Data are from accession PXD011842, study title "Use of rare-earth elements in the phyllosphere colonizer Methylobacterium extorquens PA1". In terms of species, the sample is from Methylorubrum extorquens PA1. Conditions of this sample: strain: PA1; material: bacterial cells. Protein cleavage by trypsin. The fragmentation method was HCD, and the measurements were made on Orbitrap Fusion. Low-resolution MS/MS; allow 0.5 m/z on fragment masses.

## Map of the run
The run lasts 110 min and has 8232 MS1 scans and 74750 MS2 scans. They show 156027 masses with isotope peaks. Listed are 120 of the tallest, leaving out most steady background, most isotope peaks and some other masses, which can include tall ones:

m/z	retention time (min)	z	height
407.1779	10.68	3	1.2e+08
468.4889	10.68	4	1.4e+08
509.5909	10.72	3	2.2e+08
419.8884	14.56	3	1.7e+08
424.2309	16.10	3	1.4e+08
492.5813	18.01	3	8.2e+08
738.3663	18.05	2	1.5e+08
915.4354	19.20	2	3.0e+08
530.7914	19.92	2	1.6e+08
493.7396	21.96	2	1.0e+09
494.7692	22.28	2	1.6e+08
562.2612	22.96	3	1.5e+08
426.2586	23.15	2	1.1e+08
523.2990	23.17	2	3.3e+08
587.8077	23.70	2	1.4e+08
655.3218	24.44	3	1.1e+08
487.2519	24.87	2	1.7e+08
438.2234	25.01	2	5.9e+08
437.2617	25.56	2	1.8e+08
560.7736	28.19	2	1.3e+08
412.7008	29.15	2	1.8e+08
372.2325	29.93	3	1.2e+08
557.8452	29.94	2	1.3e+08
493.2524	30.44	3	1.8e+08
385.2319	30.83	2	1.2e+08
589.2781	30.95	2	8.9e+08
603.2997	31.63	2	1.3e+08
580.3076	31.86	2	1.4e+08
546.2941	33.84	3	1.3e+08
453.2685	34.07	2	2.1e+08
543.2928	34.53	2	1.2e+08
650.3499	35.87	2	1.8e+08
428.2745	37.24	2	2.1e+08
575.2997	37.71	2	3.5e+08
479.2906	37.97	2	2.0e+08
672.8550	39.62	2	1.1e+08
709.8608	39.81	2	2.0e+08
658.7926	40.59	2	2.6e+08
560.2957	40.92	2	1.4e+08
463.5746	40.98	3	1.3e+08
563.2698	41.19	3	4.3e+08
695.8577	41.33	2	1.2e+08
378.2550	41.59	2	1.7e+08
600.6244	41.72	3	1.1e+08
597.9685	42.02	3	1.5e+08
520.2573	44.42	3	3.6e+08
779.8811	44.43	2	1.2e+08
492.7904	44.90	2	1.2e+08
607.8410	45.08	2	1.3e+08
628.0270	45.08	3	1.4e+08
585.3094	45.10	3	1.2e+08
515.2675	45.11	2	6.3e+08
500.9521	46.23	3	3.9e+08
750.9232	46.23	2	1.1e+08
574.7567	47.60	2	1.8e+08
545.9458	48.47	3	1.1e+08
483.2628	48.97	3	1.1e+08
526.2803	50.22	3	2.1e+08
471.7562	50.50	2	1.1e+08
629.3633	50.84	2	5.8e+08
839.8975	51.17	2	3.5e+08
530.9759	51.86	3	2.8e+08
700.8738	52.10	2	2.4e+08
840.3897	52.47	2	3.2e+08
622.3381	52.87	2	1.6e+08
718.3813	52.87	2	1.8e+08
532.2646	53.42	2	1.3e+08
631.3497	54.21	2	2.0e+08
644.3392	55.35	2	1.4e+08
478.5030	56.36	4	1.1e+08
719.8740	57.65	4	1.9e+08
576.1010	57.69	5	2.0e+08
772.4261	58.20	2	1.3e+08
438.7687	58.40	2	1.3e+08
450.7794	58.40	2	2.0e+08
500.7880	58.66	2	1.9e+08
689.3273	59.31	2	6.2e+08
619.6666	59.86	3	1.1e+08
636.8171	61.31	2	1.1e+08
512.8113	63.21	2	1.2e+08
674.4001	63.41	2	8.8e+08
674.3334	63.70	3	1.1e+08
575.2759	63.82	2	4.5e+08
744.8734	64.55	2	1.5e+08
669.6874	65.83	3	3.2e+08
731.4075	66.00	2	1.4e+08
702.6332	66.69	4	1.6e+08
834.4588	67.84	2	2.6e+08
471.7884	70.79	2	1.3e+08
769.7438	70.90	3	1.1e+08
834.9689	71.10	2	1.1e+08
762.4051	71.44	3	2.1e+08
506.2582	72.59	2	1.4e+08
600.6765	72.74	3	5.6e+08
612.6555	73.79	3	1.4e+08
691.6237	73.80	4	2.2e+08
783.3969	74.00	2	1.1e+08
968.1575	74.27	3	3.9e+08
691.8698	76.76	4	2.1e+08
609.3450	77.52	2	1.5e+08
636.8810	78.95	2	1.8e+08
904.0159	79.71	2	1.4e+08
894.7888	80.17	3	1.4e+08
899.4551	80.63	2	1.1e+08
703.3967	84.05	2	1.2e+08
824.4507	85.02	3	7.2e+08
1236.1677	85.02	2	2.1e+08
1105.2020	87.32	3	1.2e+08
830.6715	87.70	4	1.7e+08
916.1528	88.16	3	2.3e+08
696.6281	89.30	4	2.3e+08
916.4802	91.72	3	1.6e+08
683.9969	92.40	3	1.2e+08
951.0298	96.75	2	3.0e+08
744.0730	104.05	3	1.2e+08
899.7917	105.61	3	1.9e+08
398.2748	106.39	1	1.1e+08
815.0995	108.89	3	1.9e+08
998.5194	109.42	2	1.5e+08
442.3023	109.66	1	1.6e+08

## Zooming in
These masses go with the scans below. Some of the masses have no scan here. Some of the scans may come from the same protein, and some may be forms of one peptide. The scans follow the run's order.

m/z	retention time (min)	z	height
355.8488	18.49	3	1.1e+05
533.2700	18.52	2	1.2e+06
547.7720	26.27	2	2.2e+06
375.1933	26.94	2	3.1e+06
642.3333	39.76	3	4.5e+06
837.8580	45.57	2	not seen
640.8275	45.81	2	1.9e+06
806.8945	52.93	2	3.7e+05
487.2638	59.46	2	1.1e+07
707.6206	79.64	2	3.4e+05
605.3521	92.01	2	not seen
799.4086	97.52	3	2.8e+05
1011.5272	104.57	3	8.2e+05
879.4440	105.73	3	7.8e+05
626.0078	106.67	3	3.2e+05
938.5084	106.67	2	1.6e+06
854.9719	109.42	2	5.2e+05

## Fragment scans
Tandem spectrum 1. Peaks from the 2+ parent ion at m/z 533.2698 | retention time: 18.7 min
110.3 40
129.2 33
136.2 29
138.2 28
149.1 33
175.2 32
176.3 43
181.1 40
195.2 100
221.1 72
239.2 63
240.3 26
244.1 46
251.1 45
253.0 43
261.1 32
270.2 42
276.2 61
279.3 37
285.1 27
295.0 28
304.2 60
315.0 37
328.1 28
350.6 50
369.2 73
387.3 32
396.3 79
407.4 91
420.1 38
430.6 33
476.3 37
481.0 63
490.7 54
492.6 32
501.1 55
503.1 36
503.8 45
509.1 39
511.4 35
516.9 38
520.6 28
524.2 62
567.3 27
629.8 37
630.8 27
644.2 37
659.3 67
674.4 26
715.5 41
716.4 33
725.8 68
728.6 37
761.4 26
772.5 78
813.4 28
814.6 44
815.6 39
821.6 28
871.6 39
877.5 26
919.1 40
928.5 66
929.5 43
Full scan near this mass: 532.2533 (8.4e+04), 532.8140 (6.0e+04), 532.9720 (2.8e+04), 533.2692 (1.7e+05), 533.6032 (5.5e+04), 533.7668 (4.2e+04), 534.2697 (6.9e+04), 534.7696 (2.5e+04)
Fragment annotation: b2 at 195.2, b4 at 407.4, y6 at 772.5, y5 at 659.3, y8 at 928.5, parent-H2O++ at 524.2, b3-H2O at 276.2, y2 at 304.2, y8 13C at 929.5, y7 at 871.6, y1 at 175.2
Best hit: HGVLPEEER - 0.99
From: 7,8-dihydroneopterin aldolase (folB, A0AAX3WK14, Methylorubrum extorquens)

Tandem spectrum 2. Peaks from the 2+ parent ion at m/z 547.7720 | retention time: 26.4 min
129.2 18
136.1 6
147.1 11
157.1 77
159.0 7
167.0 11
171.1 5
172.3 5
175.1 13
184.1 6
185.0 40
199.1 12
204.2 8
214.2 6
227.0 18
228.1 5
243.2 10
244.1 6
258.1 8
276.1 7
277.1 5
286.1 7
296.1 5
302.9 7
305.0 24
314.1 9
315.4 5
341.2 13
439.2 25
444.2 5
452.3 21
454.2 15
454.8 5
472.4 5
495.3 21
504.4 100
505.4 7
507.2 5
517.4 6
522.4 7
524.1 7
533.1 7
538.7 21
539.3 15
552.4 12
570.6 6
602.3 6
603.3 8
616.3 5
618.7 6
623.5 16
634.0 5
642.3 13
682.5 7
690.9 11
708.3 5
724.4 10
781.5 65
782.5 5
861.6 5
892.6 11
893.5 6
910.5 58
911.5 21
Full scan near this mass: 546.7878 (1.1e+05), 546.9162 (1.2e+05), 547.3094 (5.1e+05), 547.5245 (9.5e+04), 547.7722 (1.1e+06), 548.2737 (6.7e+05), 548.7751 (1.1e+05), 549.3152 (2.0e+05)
Fragment annotation: y9++ at 504.4, a2 at 157.1, y7 at 781.5, y8 at 910.5, b2 at 185.0, y3 at 439.2, parent-H2O++ at 538.7, y8 13C at 911.5, y1-H2O at 129.2, y5 at 623.5, b5-H2O at 454.2, y4 at 552.4, y1 at 147.1, b2-H2O at 167.0, y6 at 724.4, b3 at 314.1, y2-H2O at 258.1, a3 at 286.1, y2 at 276.1, immonium Y at 136.1, y7 13C at 782.5, b3-H2O at 296.1
Best hit: SPEGTALYEK - 0.99
From: Amino acid ABC transporter substrate-binding protein (BK022_20160, A0A1S1P2L0, Methylorubrum extorquens)

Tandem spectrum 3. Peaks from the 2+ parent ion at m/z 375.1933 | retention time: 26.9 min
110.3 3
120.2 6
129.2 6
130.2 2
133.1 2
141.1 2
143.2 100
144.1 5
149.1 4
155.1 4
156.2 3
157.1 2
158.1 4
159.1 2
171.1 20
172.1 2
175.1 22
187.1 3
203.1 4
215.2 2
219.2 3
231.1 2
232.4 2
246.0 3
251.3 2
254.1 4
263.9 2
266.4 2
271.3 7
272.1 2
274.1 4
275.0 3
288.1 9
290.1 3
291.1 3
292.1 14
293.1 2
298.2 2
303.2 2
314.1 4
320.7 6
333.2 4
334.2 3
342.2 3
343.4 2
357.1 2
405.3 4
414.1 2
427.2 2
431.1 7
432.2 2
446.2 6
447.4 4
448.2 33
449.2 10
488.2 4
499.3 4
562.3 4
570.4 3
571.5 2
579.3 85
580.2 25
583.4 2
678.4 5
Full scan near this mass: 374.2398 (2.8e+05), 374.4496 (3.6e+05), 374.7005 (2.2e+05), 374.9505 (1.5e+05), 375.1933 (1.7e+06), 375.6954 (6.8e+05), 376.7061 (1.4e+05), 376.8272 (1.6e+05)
Fragment annotation: b2 at 143.2, y1 at 175.1, y6 at 678.4, y3 at 405.3, y1-NH3 at 158.1
Best hit: AATTETR - 0.55
From: 7,8-dihydroneopterin aldolase (folB, A0AAX3WK14, Methylorubrum extorquens), if the peptide is right

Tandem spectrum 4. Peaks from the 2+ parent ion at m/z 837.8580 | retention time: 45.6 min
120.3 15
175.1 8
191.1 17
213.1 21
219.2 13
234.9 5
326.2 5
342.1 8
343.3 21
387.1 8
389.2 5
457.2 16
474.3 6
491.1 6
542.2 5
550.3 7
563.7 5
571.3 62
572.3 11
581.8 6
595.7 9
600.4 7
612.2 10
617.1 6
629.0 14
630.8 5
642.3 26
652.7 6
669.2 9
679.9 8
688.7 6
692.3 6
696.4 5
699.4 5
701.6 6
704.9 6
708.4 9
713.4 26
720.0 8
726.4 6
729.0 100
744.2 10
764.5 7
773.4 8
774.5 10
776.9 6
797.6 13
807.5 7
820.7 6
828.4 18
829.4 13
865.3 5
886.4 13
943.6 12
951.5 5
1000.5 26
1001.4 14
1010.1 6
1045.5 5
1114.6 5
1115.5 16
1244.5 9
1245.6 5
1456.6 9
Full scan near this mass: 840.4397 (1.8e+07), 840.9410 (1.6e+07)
Fragment annotation: y14++ at 729.0, y5 at 571.3, y7 at 713.4, y10 at 1000.5, y6 at 642.3, y3 at 343.3, y8 at 828.4, a2 at 191.1, y11 at 1115.5, y4-NH3 at 457.2, y10 13C at 1001.4, b2 at 219.2, y9 at 943.6, y5 13C at 572.3, y12 at 1244.5, y14 at 1456.6, y14-H2O++ at 720.0, y1 at 175.1, y15++ at 764.5, y4 at 474.3, y7-NH3 at 696.4, y12 13C at 1245.6, b5-H2O at 542.2, y3-NH3 at 326.2
Best hit: FAPDEDGDDAAPMPAR - 0.99
From: histidine kinase (TK0001_3326, A0A2N9ARG5, Methylorubrum extorquens)

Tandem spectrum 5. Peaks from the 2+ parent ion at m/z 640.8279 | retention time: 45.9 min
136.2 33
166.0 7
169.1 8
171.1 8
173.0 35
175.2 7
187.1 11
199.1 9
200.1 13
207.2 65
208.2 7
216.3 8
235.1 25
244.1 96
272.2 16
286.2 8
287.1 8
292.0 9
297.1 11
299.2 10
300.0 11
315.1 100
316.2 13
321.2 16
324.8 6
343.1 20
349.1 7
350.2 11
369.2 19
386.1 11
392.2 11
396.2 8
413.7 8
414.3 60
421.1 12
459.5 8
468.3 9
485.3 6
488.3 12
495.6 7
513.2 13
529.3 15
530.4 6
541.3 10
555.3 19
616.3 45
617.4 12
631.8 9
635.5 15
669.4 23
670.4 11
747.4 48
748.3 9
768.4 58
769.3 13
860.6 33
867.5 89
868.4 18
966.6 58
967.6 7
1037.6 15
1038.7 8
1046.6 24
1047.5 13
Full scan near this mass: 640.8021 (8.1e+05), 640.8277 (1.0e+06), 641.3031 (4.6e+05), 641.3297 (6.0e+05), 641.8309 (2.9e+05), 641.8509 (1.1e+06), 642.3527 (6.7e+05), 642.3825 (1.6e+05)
Fragment annotation: b4 at 315.1, b3 at 244.1, y8 at 867.5, b5 at 414.3, y9 at 966.6, y7 at 768.4, b2 at 173.0, immonium Y at 136.2, y6 at 669.4, y5 at 555.3, y8 13C at 868.4, y3 at 321.2, y10 at 1037.6, b6 at 513.2, y7 13C at 769.3, b4-H2O at 297.1, y4 at 392.2, y6 13C at 670.4, parent-H2O++ at 631.8, a4 at 287.1, a3 or y2-H2O at 216.3, y10 13C at 1038.7, b5-H2O at 396.2, y9 13C at 967.6, a6 at 485.3
Best hit: DGAAVVVNYASSK - 0.99
From: SDR family oxidoreductase (KEC54_01210, A0AAX3WIH2, Methylorubrum extorquens)

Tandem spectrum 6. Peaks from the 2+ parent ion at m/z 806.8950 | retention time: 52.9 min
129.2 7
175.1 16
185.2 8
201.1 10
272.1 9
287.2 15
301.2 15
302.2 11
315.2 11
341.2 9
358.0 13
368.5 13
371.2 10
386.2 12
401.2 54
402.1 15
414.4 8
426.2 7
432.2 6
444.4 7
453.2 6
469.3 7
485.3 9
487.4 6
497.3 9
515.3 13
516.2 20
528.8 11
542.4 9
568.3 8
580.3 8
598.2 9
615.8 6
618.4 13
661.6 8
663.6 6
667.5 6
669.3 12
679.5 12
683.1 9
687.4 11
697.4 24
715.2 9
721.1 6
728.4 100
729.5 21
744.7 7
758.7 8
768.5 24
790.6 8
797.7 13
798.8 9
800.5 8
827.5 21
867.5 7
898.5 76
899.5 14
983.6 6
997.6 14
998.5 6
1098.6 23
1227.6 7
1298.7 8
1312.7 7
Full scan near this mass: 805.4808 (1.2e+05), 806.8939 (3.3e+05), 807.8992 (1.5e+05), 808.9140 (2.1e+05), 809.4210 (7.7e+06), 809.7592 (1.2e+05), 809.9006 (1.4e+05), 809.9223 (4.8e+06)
Fragment annotation: y6 at 728.4, y8 at 898.5, y3 at 401.2, b8-H2O at 697.4, b9-H2O at 768.5, y10 at 1098.6, y6 13C at 729.5, y7 at 827.5, y4 at 516.2, y1 at 175.1, y3 13C at 402.1, y2-NH3 or a4 at 287.2, y9 at 997.6, y8 13C at 899.5, b6 at 515.3, b5 at 386.2, b4 at 315.2, a8 at 687.4, b6-H2O at 497.3, y12 at 1298.7, b3-NH3 at 185.2, y11 at 1227.6, b10-H2O at 867.5, y9 13C at 998.5, a6 at 487.4
Best hit: SGGLAETVAVPDDPER - 0.99
From: Molybdopterin molybdenumtransferase (TK0001_2938, A0A2N9AQW3, Methylorubrum extorquens)

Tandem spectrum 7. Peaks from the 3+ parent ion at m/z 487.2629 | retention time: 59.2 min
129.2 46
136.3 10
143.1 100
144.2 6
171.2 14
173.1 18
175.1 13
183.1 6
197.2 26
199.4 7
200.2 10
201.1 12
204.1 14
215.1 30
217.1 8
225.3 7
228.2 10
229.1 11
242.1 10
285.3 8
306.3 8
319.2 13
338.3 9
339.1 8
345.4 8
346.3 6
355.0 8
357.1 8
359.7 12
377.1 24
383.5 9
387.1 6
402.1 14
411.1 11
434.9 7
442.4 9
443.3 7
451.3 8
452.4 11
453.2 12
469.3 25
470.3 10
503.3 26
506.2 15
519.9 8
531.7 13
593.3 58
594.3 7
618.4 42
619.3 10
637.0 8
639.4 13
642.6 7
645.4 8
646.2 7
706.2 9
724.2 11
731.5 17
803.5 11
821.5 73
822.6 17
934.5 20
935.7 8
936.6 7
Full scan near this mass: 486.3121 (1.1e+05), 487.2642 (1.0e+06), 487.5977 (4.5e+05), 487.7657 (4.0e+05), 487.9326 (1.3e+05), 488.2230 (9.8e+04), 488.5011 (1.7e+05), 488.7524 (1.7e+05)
Fragment annotation: a2 at 143.1, y7 at 821.5, y5 at 593.3, y3 at 377.1, y8 at 934.5, y7 13C at 822.6, y4 at 506.2, b2 at 171.2, b6 at 639.4, y9++ at 531.7, y1 at 175.1, y7++ at 411.1, y2 at 306.3, y11++ at 645.4, b3 at 285.3, y8 13C at 935.7, y9+++ at 355.0, y5 13C at 594.3
Best hit: GINLKLPMSEAMR - 0.99
From: Amino acid ABC transporter substrate-binding protein (BK022_20160, A0A1S1P2L0, Methylorubrum extorquens)

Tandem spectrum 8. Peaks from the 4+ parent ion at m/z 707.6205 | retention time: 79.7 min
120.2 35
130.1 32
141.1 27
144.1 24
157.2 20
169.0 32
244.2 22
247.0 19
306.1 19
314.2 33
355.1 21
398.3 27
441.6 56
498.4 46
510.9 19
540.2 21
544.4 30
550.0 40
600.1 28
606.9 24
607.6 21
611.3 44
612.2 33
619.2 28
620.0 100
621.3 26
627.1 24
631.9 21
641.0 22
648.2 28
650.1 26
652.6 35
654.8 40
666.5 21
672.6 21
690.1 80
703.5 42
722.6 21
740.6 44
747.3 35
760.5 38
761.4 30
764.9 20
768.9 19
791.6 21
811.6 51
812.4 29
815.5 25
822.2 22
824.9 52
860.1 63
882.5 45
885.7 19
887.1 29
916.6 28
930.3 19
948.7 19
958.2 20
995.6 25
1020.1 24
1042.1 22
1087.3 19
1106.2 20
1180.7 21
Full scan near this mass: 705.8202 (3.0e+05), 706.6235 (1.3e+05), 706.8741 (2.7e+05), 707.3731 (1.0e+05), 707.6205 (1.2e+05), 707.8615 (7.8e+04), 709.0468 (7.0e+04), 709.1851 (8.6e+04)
Fragment annotation: b17++ at 860.1, b16++ at 824.9, y7 at 811.6, y9++ at 498.4, y8 at 882.5, y6 at 740.6, y5 at 611.3, y16+++ at 550.0, b2 at 169.0, y25+++ at 887.1, y12++ at 648.2, b18++ at 916.6, a2 at 141.1, y9 at 995.6, b11 at 1180.7, y21++ at 1087.3
Best hit: APAWVEAGERLPPGTDAILAAEGLEHR with an M+1 precursor - 0.99
From: Molybdopterin molybdenumtransferase (TK0001_2938, A0A2N9AQW3, Methylorubrum extorquens)

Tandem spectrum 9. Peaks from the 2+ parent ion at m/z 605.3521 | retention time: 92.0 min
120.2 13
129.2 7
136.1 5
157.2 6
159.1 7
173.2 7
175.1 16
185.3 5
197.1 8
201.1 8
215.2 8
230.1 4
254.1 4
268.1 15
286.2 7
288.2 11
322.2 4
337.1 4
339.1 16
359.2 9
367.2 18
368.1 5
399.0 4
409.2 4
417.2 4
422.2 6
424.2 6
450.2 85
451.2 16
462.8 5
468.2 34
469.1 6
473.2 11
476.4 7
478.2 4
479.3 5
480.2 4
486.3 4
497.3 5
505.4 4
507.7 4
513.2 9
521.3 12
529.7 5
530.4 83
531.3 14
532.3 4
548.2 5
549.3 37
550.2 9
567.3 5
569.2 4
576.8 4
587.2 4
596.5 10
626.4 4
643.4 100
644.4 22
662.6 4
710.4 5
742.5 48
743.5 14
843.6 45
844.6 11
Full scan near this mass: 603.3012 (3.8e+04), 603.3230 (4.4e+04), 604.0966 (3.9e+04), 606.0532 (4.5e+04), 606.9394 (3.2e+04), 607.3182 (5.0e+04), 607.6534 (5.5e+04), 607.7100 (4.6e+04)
Fragment annotation: y6 at 643.4, b5-H2O at 450.2, y5 at 530.4, y7 at 742.5, y8 at 843.6, b6-H2O at 549.3, b5 at 468.2, y6 13C at 644.4, b4 at 367.2, a4 at 339.1, y1 at 175.1, y7 13C at 743.5, y5 13C at 531.3, y8 13C at 844.6, y4 at 473.2, y2 at 288.2, parent-H2O++ at 596.5, y5-NH3 at 513.2, y3 at 359.2, b5 13C at 469.1, y1-H2O at 157.2, y8++ at 422.2, b4 13C at 368.1, b6 at 567.3, b3 at 254.1, y6-NH3 at 626.4, y6++ at 322.2
Best hit: (pyro)-QAALTVLGNAIR - 0.99
From: histidine kinase (TK0001_3326, A0A2N9ARG5, Methylorubrum extorquens)

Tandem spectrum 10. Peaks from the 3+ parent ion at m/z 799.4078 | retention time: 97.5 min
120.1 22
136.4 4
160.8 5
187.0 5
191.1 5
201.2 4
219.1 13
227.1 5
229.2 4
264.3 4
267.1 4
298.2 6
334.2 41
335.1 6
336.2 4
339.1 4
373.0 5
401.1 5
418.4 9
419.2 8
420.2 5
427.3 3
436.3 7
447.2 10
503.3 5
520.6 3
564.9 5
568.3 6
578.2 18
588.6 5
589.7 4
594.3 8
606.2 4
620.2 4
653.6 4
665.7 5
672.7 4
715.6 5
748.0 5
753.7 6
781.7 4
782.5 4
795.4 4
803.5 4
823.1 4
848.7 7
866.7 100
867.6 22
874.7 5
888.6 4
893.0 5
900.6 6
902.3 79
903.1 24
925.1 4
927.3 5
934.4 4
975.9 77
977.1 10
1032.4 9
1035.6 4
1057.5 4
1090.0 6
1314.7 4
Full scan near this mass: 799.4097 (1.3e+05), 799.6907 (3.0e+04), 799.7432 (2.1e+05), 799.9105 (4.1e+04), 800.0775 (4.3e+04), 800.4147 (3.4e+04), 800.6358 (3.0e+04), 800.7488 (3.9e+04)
Fragment annotation: y16++ at 866.7, y17++ at 902.3, y18++ at 975.9, b3 at 334.2, immonium F at 120.1, y16+++ at 578.2, b2 at 219.1, b4 at 447.2, y3 at 418.4, y19++ at 1032.4, b5 at 594.3, a2 at 191.1, y12++ at 653.6, b2-H2O at 201.2, y8-NH3 at 888.6
Best hit: FADLFAPESLSALETAVTDSRR - 0.90
From: histidine kinase (TK0001_3326, A0A2N9ARG5, Methylorubrum extorquens)

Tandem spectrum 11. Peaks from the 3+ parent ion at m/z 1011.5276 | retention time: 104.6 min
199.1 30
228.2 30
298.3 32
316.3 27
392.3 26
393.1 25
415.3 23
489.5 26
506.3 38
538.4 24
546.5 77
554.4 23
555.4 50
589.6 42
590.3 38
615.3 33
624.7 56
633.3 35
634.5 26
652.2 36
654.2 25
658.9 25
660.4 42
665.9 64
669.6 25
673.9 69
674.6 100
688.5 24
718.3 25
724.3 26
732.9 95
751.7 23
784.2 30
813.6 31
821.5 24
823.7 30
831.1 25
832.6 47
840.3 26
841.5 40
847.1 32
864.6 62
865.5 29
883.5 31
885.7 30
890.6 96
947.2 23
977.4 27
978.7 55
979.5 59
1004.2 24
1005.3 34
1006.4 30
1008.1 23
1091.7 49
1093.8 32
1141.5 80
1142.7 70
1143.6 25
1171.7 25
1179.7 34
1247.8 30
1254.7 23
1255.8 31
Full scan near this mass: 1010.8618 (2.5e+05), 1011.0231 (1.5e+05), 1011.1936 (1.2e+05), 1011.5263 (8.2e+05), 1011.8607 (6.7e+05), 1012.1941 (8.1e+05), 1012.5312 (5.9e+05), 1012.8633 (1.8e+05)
Fragment annotation: y11 at 1141.5, b11++ at 546.5, y11 13C at 1142.7, b9 at 864.6, b10 at 978.7, y5 at 555.4, b11 at 1091.7, b13++ at 633.3, b13-H2O at 1247.8, b9 13C at 865.5, y4 at 392.3, y5-NH3 at 538.4, y12 at 1254.7
Best hit: HLGEGGSIINISSVVTDVLMPTSAVYSGTK - 0.90
From: SDR family oxidoreductase (KEC54_01210, A0AAX3WIH2, Methylorubrum extorquens)

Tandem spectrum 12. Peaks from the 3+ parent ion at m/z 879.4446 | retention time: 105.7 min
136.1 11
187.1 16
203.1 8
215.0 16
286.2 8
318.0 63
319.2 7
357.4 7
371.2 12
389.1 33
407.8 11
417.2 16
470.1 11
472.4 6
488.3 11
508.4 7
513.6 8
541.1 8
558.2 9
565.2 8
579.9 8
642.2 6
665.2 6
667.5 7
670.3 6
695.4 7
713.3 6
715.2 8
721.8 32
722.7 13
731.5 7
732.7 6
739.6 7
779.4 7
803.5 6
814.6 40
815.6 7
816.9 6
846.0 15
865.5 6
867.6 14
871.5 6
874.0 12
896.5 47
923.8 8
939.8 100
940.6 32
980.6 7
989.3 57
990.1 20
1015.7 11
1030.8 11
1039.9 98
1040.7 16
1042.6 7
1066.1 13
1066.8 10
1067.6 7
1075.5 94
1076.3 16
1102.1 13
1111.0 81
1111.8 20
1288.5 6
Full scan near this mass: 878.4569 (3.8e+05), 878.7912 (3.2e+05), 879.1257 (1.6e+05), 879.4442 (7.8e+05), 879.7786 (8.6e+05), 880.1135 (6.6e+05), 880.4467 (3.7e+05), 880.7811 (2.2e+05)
Fragment annotation: y17++ at 939.8, y19++ at 1039.9, y20++ at 1075.5, y21++ at 1111.0, b3 at 318.0, y18++ at 989.3, b18++ or y16++ at 896.5, y15++ at 814.6, a4 at 389.1, y13++ at 721.8, b4 at 417.2, y20-H2O++ at 1066.1, immonium Y at 136.1, b5-H2O at 470.1, b5 at 488.3, y9 at 1015.7, y19-H2O++ at 1030.8, b6-H2O at 541.1, b2 at 203.1, y9++ at 508.4, b7-H2O at 642.2
Best hit: SDDVAATVSYADLAEIAVDIATNRR - 0.99
From: 7,8-dihydroneopterin aldolase (folB, A0AAX3WK14, Methylorubrum extorquens)

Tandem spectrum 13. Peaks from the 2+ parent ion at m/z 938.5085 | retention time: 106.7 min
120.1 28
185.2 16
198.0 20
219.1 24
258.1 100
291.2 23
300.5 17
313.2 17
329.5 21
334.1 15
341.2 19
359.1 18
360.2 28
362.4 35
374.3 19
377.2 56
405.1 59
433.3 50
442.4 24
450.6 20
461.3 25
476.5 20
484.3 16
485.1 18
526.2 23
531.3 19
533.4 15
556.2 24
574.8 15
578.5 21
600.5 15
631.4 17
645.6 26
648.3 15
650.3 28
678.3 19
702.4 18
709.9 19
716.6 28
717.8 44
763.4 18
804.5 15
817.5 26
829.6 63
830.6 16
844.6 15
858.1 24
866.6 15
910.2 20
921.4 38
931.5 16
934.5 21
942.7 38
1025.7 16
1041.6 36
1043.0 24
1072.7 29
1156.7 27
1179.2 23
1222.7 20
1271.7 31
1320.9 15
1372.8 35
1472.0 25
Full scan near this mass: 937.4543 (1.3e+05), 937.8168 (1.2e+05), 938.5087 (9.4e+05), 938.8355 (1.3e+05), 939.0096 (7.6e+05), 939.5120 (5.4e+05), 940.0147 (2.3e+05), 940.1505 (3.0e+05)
Fragment annotation: b3 at 258.1, y9 at 829.6, b4 at 405.1, a4 at 377.2, y10 at 942.7, y11 at 1041.6, y4 at 362.4, y14 at 1372.8, y13 at 1271.7, immonium F at 120.1, y8 at 716.6, y12 at 1156.7, b8-H2O at 817.5, y7 at 645.6, y5 at 461.3, y15 at 1472.0, y3 at 291.2, b9 at 934.5, b7-H2O at 702.4, y9 13C at 830.6
Best hit: ADAFVTDDVLLAALVAGSK - 0.99
From: Amino acid ABC transporter substrate-binding protein (BK022_20160, A0A1S1P2L0, Methylorubrum extorquens)

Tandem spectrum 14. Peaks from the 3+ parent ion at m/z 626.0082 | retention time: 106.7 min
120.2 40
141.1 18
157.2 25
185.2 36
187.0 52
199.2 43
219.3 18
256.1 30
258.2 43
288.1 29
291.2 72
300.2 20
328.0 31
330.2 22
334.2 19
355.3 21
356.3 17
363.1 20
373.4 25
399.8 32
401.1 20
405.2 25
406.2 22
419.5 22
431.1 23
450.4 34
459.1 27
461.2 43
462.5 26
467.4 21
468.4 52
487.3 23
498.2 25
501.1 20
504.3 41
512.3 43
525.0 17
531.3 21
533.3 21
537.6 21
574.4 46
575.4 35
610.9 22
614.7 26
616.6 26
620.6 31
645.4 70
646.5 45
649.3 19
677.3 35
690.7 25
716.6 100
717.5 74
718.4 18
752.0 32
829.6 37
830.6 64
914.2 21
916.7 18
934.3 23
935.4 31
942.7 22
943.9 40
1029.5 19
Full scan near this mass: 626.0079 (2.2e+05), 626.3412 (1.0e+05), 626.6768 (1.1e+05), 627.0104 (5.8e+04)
The same neutral mass as scan 13, in a different charge state and at about the same time. The peaks in common include scan 13's b4, b9, y3, y5, y7, y8, y9 and y10.
Fragment annotation: y8 at 716.6, y3 at 291.2, y7 at 645.4, b2 at 187.0, y6 at 574.4, y5 at 461.2, b3 at 258.2, b5 at 504.3, immonium F at 120.2, y9 at 829.6, b12++ at 616.6, b4 at 405.2, b9 at 934.3, y10 at 942.7, b10-H2O at 1029.5
Best hit: ADAFVTDDVLLAALVAGSK - 0.99
From: Amino acid ABC transporter substrate-binding protein (BK022_20160, A0A1S1P2L0, Methylorubrum extorquens)

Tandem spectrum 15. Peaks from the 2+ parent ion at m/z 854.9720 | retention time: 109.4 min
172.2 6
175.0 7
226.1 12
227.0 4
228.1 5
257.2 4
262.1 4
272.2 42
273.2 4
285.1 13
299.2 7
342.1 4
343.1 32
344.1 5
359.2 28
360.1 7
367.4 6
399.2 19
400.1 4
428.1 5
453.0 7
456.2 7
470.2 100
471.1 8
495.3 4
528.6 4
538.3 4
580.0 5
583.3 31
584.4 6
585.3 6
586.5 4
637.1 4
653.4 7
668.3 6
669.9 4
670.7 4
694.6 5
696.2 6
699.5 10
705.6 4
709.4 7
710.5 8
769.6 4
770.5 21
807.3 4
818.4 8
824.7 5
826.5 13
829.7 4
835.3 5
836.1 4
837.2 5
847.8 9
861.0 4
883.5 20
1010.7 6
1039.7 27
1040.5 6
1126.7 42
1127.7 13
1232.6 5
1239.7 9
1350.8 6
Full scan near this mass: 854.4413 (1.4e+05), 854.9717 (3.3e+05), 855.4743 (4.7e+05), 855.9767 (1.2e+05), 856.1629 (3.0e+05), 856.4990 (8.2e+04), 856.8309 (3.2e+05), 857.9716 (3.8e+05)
Fragment annotation: b5 at 470.2, y2 at 272.2, y11 at 1126.7, y3 at 343.1, b6 at 583.3, y10 at 1039.7, y7 at 770.5, y8 at 883.5, b4 at 399.2, b9 at 826.5, b3 at 285.1, y11 13C at 1127.7, y6 at 699.5, y12 at 1239.7, b5 13C at 471.1, y1 at 175.0, b8-H2O at 709.4, y4 at 456.2, b7-NH3 at 653.4, b2 at 172.2, b11 at 1010.7, y10 13C at 1040.5, y5 at 585.3, b6 13C at 584.4, a3 at 257.2, y15++ at 769.6, b4 13C at 400.1
Best hit: (carb)-GALNAISGVLANELAPR - 0.90
From: SDR family oxidoreductase (KEC54_01210, A0AAX3WIH2, Methylorubrum extorquens)

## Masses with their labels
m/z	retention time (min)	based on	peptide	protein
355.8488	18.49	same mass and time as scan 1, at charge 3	HGVLPEEER	folB
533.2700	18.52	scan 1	HGVLPEEER	folB
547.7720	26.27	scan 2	SPEGTALYEK	Amino acid ABC transporter substrate-binding protein (A0A1S1P2L0)
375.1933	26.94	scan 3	AATTETR (uncertain)	folB, if the peptide is right
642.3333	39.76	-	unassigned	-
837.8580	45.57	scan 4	FAPDEDGDDAAPMPAR	histidine kinase (A0A2N9ARG5)
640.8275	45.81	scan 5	DGAAVVVNYASSK	SDR family oxidoreductase (A0AAX3WIH2)
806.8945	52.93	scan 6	SGGLAETVAVPDDPER	Molybdopterin molybdenumtransferase (A0A2N9AQW3)
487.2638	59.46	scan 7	GINLKLPMSEAMR	Amino acid ABC transporter substrate-binding protein (A0A1S1P2L0)
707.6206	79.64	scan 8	APAWVEAGERLPPGTDAILAAEGLEHR with an M+1 precursor	Molybdopterin molybdenumtransferase (A0A2N9AQW3)
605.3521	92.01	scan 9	(pyro)-QAALTVLGNAIR	histidine kinase (A0A2N9ARG5)
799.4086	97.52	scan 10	FADLFAPESLSALETAVTDSRR	histidine kinase (A0A2N9ARG5)
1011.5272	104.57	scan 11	HLGEGGSIINISSVVTDVLMPTSAVYSGTK	SDR family oxidoreductase (A0AAX3WIH2)
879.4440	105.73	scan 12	SDDVAATVSYADLAEIAVDIATNRR	folB
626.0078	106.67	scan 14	ADAFVTDDVLLAALVAGSK	Amino acid ABC transporter substrate-binding protein (A0A1S1P2L0)
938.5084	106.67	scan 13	ADAFVTDDVLLAALVAGSK	Amino acid ABC transporter substrate-binding protein (A0A1S1P2L0)
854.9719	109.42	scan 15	(carb)-GALNAISGVLANELAPR	SDR family oxidoreductase (A0AAX3WIH2)

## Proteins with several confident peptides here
- Scans 1 and 12: 2 peptides of 7,8-dihydroneopterin aldolase (folB, A0AAX3WK14, Methylorubrum extorquens). These scans cover residues 16-24 and 45-69 of its 130 residues. Scan 3 may belong here too.
- Scans 2, 7, 13 and 14: 3 peptides of Amino acid ABC transporter substrate-binding protein (BK022_20160, A0A1S1P2L0, Methylorubrum extorquens). These scans cover residues 196-214, 257-266 and 276-288 of its 303 residues.
- Scans 4, 9 and 10: 3 peptides of histidine kinase (TK0001_3326, A0A2N9ARG5, Methylorubrum extorquens). These scans cover residues 348-363, 551-572 and 760-771 of its 864 residues.
- Scans 5, 11 and 15: 3 peptides of SDR family oxidoreductase (KEC54_01210, A0AAX3WIH2, Methylorubrum extorquens). These scans cover residues 29-41 and 129-175 of its 248 residues.
- Scans 6 and 8: 2 peptides of Molybdopterin molybdenumtransferase (TK0001_2938, A0A2N9AQW3, Methylorubrum extorquens). These scans cover residues 82-108 and 185-200 of its 361 residues.